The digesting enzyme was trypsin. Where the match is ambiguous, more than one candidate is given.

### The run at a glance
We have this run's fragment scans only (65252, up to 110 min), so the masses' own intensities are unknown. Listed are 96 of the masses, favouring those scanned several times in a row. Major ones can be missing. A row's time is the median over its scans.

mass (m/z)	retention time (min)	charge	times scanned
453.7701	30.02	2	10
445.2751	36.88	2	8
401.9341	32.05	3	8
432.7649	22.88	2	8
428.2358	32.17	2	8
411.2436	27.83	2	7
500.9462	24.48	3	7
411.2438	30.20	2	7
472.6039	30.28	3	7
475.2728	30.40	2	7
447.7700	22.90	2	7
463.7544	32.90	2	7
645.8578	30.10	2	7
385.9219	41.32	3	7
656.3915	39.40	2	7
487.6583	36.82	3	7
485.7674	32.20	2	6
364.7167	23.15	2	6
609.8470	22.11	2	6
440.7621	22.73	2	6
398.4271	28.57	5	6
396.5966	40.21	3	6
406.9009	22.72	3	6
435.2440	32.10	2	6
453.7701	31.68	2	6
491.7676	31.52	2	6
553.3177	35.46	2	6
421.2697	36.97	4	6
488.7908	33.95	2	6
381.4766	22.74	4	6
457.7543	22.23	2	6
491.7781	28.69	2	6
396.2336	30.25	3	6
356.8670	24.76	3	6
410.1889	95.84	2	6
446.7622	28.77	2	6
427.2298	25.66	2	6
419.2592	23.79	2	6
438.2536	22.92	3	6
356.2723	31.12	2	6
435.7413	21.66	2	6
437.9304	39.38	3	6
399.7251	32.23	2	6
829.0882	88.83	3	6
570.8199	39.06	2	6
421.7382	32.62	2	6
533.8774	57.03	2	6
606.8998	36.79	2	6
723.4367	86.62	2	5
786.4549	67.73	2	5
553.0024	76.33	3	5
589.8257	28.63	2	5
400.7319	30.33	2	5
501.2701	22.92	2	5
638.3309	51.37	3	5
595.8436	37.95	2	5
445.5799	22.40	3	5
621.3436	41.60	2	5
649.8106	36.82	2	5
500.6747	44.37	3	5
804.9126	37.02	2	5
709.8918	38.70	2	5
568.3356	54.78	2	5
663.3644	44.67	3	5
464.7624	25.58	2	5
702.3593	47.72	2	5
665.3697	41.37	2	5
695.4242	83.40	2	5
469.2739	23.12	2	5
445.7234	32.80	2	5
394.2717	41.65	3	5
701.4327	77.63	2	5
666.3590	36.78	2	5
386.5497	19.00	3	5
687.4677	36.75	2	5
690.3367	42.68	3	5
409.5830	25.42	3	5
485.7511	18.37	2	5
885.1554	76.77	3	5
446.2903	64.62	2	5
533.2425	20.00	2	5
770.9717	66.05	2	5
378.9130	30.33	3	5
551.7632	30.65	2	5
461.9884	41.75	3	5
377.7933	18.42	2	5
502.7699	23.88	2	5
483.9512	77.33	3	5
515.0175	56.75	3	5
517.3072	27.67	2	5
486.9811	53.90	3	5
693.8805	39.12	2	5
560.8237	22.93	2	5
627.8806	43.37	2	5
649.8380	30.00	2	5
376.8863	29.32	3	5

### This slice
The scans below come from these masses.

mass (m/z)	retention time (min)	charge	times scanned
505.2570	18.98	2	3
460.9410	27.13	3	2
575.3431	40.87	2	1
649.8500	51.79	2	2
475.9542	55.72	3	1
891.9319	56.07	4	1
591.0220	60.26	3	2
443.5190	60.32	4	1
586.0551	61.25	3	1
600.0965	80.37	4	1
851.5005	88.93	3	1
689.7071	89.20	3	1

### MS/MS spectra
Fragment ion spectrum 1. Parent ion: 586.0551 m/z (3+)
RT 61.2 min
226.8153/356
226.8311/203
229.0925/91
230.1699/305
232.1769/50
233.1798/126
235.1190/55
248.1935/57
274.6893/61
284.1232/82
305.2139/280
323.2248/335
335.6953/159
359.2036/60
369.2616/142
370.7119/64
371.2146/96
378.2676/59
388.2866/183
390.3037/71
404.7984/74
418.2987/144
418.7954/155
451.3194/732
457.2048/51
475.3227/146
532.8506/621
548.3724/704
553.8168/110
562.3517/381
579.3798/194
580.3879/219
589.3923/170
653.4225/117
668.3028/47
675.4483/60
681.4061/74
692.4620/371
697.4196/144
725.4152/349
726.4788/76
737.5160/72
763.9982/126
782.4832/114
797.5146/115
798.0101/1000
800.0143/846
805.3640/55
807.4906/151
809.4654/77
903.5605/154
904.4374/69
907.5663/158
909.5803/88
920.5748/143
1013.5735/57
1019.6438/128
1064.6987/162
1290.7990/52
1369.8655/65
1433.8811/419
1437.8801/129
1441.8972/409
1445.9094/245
Annotated peaks:
- cleaved tag, 305.2139
- b1 2+, 369.2616
- b2 2+, 418.7954
- y1, 451.3194
- b4 2+, 532.8506
- y2-NH3, 562.3517
- y2, 579.3798
- b5 2+, 589.3923
- b6 2+, 653.4225
- y3, 692.4620
- b1, 737.5160
- y4, 807.4906
- y5, 920.5748
- y6, 1019.6438
- b4, 1064.6987
First choice: [TMTpro]-K[TMTpro]VLDLQK[TMTpro] - 0.99

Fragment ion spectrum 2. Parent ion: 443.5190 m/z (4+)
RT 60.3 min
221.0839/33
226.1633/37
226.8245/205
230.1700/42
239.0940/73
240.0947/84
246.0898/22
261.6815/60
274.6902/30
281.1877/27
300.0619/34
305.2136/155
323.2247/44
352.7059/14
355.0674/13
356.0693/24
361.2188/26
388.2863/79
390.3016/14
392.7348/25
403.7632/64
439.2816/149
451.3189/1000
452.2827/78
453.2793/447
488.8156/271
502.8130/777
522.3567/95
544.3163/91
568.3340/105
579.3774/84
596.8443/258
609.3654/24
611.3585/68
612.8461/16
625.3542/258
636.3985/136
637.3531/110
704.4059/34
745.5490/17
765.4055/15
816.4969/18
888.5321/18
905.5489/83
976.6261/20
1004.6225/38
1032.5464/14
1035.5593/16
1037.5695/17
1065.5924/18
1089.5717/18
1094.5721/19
Annotated peaks:
- y1 2+, 226.1633
- int MGG, 246.0898
- y2 2+, 261.6815
- cleaved tag, 305.2136
- b3-NH3 2+, 352.7059
- b3 2+, 361.2188
- y1, 451.3189
- b5 2+, 453.2793
- b6 2+, 502.8130
- y2, 522.3567
- b7 2+, 568.3340
- y3, 579.3774
- b8 2+, 596.8443
- b9 2+, 625.3542
- y4, 636.3985
- b3-NH3, 704.4059
- b4-H2O, 816.4969
- b5-NH3, 888.5321
- b5, 905.5489
- a6, 976.6261
- b6, 1004.6225
First choice: [TMTpro]-RPYIAVMGGAK[TMTpro] - 0.99

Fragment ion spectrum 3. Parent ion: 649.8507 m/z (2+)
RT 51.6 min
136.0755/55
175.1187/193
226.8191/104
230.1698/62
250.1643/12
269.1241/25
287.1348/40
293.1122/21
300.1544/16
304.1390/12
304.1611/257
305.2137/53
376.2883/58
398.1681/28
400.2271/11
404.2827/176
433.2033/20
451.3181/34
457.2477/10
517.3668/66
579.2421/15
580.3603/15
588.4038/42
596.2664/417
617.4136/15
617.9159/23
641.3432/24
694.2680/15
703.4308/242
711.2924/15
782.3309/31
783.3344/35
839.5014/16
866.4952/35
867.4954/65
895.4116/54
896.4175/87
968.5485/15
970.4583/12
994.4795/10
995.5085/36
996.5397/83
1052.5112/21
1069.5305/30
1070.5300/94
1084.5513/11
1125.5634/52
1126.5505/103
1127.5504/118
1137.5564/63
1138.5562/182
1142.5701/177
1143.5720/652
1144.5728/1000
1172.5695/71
Annotated peaks:
- imm. Y, 136.0755
- y1, 175.1187
- y2-NH3, 287.1348
- int IAD, 300.1544
- y2, 304.1611
- cleaved tag, 305.2137
- a1, 376.2883
- b1, 404.2827
- y3, 433.2033
- b2, 517.3668
- y4-NH3, 579.2421
- b3, 588.4038
- y4, 596.2664
- y5-NH3, 694.2680
- b4, 703.4308
- y5, 711.2924
- y6, 782.3309
- b5, 866.4952
- y7, 895.4116
First choice: [TMTpro]-VIADYEER - 0.99

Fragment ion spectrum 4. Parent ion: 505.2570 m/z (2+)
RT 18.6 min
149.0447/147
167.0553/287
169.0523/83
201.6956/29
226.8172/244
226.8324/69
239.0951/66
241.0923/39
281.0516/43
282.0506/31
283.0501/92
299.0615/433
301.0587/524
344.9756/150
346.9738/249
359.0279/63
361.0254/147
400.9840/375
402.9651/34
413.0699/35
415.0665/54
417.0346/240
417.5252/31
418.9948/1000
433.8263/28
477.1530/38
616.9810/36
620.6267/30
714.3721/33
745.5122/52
Annotated peaks: no ion series assigned
First choice: no confident match

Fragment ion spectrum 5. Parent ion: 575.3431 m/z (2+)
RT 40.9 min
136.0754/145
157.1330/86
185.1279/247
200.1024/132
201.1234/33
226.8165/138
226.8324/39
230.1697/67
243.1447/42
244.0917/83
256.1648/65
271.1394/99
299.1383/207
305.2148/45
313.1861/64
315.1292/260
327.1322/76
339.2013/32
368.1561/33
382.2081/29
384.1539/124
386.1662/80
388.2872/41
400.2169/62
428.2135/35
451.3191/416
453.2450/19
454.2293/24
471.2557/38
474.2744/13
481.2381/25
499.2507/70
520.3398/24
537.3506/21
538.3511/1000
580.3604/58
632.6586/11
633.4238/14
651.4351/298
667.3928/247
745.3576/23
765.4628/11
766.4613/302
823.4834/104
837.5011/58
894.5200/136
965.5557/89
Annotated peaks:
- a2, 157.1330
- b2, 185.1279
- int AAG, 200.1024
- int IS, 201.1234
- int GAD, 244.0917
- b3, 256.1648
- int AAGA, 271.1394
- cleaved tag, 305.2148
- b4, 313.1861
- int AGAD, 315.1292
- y1, 451.3191
- a6, 471.2557
- y7-H2O 2+, 474.2744
- b6-H2O, 481.2381
- b6, 499.2507
- y2-H2O, 520.3398
- y2, 538.3511
- y3-H2O, 633.4238
- y3, 651.4351
- y4, 766.4613
- y5, 837.5011
- y6, 894.5200
- y7, 965.5557
First choice: IAAGADISK[TMTpro] - 0.99

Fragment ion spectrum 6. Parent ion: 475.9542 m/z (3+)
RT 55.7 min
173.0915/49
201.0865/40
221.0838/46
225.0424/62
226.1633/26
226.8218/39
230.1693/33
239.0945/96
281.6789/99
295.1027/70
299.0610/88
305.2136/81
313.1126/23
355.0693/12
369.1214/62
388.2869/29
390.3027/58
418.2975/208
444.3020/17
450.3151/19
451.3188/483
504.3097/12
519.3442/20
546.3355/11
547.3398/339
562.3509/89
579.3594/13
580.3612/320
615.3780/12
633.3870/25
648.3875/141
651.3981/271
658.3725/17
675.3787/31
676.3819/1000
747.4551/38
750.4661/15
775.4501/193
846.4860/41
Annotated peaks:
- int AE-CO, 173.0915
- int AE, 201.0865
- y1 2+, 226.1633
- y2-H2O 2+, 281.6789
- cleaved tag, 305.2136
- a1, 390.3027
- b1, 418.2975
- y1, 451.3188
- a2, 519.3442
- b2, 547.3398
- y2-H2O, 562.3509
- y2, 580.3612
- y3-H2O, 633.3870
- a3, 648.3875
- y3, 651.3981
- b3-H2O, 658.3725
- b3, 676.3819
- a4, 747.4551
- y4, 750.4661
- b4, 775.4501
- b5, 846.4860
First choice: [TMTpro]-IEEVAEK[TMTpro] - 0.98

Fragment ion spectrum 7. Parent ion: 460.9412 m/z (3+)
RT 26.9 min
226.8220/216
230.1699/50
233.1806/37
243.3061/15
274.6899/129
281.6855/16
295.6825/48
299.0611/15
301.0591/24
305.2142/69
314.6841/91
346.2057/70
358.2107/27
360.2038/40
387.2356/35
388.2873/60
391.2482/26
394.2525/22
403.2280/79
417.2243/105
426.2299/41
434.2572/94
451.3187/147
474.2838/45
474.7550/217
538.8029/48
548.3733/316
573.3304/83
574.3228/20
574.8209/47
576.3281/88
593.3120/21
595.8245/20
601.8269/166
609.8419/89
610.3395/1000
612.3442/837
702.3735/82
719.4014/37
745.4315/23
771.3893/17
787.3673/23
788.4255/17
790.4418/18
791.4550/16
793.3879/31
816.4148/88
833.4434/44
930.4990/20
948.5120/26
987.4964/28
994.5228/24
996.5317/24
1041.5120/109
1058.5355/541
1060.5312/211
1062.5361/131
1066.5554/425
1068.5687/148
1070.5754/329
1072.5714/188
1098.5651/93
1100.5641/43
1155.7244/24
Annotated peaks:
- y2 2+, 274.6899
- b2 2+, 295.6825
- cleaved tag, 305.2142
- b3 2+, 360.2038
- b5 2+, 417.2243
- y1, 451.3187
- y2, 548.3733
- b2-NH3, 573.3304
- b3-NH3, 702.3735
- b3, 719.4014
- y5, 791.4550
- b5-NH3, 816.4148
- b5, 833.4434
- b6, 930.4990
First choice: [TMTpro]-RQ[Deamidated]EGGPK[TMTpro] - 0.90

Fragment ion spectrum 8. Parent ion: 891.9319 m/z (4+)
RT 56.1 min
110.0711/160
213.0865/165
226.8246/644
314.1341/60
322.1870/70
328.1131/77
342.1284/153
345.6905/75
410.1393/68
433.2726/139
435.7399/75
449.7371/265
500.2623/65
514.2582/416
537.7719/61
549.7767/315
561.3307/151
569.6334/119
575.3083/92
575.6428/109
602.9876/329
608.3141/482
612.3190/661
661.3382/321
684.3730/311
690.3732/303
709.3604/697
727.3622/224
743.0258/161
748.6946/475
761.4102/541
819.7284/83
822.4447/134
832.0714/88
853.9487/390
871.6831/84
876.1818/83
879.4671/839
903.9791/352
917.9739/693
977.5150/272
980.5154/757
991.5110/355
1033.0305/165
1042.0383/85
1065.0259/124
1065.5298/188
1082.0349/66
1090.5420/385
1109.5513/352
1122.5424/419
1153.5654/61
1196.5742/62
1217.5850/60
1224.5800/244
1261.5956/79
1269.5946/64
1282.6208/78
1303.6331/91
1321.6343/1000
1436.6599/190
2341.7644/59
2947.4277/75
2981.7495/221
Annotated peaks:
- imm. H, 110.0711
- int DP, 213.0865
- y2, 322.1870
- int DPD, 328.1131
- int PDE, 342.1284
- int FM[Oxidation]D, 410.1393
- b2, 433.2726
- b6 2+, 449.7371
- b7 2+, 514.2582
- b8 2+, 549.7767
- b3, 561.3307
- b14 3+, 569.6334
- y5, 608.3141
- b15 3+, 612.3190
- b16 3+, 661.3382
- b10 2+, 684.3730
- b4, 690.3732
- y6, 709.3604
- b18 3+, 748.6946
- b5, 761.4102
- y7, 822.4447
- b14 2+, 853.9487
- y8, 879.4671
- b15 2+, 917.9739
- y9, 980.5154
- b16 2+, 991.5110
- b17 2+, 1065.0259
- b17 2+ isotope, 1065.5298
- y10, 1109.5513
- b18 2+, 1122.5424
- y11, 1224.5800
- y23 2+, 1269.5946
- y12-H2O, 1303.6331
- y12, 1321.6343
- y13, 1436.6599
First choice: [TMTpro]-GAQEAHEAIRPAGNQFM[Oxidation]DPDETGLTGTQFR - 0.99

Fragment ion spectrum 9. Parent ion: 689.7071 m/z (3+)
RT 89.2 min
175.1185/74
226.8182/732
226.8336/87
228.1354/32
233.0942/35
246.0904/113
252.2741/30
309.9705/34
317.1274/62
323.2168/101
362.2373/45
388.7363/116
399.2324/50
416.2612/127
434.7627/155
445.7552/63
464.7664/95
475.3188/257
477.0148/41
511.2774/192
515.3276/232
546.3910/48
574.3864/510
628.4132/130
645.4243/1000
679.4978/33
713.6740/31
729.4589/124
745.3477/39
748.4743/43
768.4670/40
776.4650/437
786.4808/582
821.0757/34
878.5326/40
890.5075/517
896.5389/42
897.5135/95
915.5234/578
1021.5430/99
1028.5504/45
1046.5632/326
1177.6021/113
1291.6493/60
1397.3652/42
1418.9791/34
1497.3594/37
Annotated peaks:
- y1, 175.1185
- int VQ, 228.1354
- int MN, 246.0904
- int AMN, 317.1274
- b1, 362.2373
- y3-NH3, 399.2324
- y3, 416.2612
- b2, 475.3188
- y4, 515.3276
- a3, 546.3910
- b3, 574.3864
- y5, 628.4132
- b4, 645.4243
- y6, 729.4589
- a5, 748.4743
- y7-H2O, 768.4670
- b5, 776.4650
- y7, 786.4808
- b6, 890.5075
- y8-H2O, 897.5135
- y8, 915.5234
- b7, 1021.5430
- y9-H2O, 1028.5504
- y9, 1046.5632
- y10, 1177.6021
- y11, 1291.6493
First choice: [TMTpro]-GLVAMNMMEGTLVQIR - 0.99

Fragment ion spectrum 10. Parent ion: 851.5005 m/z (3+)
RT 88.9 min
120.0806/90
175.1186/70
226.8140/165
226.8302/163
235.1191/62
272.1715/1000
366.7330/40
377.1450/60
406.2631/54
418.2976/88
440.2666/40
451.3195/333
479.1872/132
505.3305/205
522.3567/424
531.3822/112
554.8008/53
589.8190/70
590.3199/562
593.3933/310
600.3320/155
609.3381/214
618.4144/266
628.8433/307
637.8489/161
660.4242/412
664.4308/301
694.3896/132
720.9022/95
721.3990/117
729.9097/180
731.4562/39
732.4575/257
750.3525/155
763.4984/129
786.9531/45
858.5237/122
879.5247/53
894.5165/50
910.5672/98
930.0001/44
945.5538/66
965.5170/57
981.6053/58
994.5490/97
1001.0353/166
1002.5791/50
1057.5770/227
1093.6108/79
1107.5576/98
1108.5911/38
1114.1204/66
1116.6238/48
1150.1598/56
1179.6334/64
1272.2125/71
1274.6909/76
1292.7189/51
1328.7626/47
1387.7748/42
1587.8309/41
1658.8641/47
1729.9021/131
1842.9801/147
Annotated peaks:
- imm. F, 120.0806
- b1, 418.2976
- y1, 451.3195
- y2-NH3, 505.3305
- y2, 522.3567
- b2, 531.3822
- y3, 593.3933
- b3, 660.4242
- y4, 664.4308
- y5, 763.4984
- b5, 858.5237
- y6, 910.5672
- b6, 945.5538
- y7, 981.6053
- b7, 1002.5791
- b8, 1116.6238
- b10, 1274.6909
- b11, 1387.7748
First choice: [TMTpro]-IIEPTSGNTGIALAFVAAAK[TMTpro] - 0.85; alternatively [TMTpro]-ILEPTSGNTGIALAFVAAAK[TMTpro] - 0.10
I/L variants: identical fragment masses.
Likely interfering peptide: [TMTpro]-TVINFDNAIIAAGSRPIQLPFIPHEDPR, 4+, precursor 852.22. Ions: y1 175.1186, y2 272.1715, b3 618.4144, b4 732.4575, y6 750.3525, b5 879.5247, b6 994.5490, y9 1107.5576, b7 1108.5911, b8 1179.6334, b9 1292.7189

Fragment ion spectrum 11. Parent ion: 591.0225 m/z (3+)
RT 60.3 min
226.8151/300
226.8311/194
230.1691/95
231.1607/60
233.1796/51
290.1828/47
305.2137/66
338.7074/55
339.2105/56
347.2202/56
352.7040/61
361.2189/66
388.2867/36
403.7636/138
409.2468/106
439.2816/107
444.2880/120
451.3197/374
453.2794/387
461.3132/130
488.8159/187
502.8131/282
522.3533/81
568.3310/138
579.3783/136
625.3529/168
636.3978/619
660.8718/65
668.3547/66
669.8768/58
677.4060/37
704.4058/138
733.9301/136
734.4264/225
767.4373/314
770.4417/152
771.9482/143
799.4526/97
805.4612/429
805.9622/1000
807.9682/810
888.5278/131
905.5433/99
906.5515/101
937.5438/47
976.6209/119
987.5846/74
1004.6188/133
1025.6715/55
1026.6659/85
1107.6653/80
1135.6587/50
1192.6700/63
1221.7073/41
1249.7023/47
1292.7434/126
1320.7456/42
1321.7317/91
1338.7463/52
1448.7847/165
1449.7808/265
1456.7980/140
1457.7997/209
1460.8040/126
The same neutral mass as scan 2, in a different charge state and at about the same time. Recurring here: that scan's b6, b6 2+, b7 2+, b9 2+, y1, y2, y3 and y4.
Annotated peaks:
- b1 2+, 231.1607
- cleaved tag, 305.2137
- b3-NH3 2+, 352.7040
- b3 2+, 361.2189
- b4-NH3 2+, 409.2468
- y1, 451.3197
- b5 2+, 453.2794
- b1, 461.3132
- b6 2+, 502.8131
- y2, 522.3533
- b7 2+, 568.3310
- y3, 579.3783
- b9 2+, 625.3529
- y4, 636.3978
- b10 2+, 660.8718
- b3-NH3, 704.4058
- y5, 767.4373
- b5-NH3, 888.5278
- b5, 905.5433
- b5 isotope, 906.5515
- y7, 937.5438
- a6, 976.6209
- b6-NH3, 987.5846
- b6, 1004.6188
- a7, 1107.6653
- b7, 1135.6587
- b8, 1192.6700
- a9, 1221.7073
- b9, 1249.7023
- a10, 1292.7434
- b10, 1320.7456
First choice: [TMTpro]-RPYIAVMGGAK[TMTpro] - 0.99

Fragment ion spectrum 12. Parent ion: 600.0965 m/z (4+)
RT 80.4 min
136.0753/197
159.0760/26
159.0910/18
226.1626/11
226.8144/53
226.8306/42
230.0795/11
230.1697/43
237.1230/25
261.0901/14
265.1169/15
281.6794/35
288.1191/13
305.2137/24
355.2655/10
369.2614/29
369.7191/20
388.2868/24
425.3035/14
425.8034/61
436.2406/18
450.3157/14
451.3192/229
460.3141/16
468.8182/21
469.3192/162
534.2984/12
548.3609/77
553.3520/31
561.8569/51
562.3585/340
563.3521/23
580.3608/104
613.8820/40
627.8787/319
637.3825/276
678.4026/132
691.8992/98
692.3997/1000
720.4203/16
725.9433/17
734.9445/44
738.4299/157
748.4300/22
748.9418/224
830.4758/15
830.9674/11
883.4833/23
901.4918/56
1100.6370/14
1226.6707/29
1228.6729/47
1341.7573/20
Annotated peaks:
- imm. Y, 136.0753
- int TG, 159.0760
- imm. W, 159.0910
- y1 2+, 226.1626
- int YT-CO, 237.1230
- int ME, 261.0901
- int YT, 265.1169
- y2-H2O 2+, 281.6794
- int TGE, 288.1191
- cleaved tag, 305.2137
- b1 2+, 369.2614
- y4 2+, 369.7191
- b2 2+, 425.8034
- y1, 451.3192
- b3-H2O 2+, 460.3141
- b3 2+, 469.3192
- b4-H2O 2+, 553.3520
- b4 2+, 562.3585
- y2, 580.3608
- b5 2+, 627.8787
- y3, 637.3825
- b6 2+, 692.3997
- y4-H2O, 720.4203
- y4, 738.4299
- b7 2+, 748.9418
- b8 2+, 830.4758
- y5-H2O, 883.4833
- y5, 901.4918
First choice: [TMTpro]-K[TMTpro]ISWMEIYTGEK[TMTpro] - 0.99

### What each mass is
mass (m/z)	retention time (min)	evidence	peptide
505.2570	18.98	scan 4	unknown
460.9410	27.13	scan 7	[TMTpro]-RQ[Deamidated]EGGPK[TMTpro]
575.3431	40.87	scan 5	IAAGADISK[TMTpro]
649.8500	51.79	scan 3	[TMTpro]-VIADYEER
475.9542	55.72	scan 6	[TMTpro]-IEEVAEK[TMTpro]
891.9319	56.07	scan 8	[TMTpro]-GAQEAHEAIRPAGNQFM[Oxidation]DPDETGLTGTQFR
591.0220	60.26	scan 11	[TMTpro]-RPYIAVMGGAK[TMTpro]
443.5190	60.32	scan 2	[TMTpro]-RPYIAVMGGAK[TMTpro]
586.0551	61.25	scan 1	[TMTpro]-K[TMTpro]VLDLQK[TMTpro]
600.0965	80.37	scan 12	[TMTpro]-K[TMTpro]ISWMEIYTGEK[TMTpro]
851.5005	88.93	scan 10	[TMTpro]-IIEPTSGNTGIALAFVAAAK[TMTpro]
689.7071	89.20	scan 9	[TMTpro]-GLVAMNMMEGTLVQIR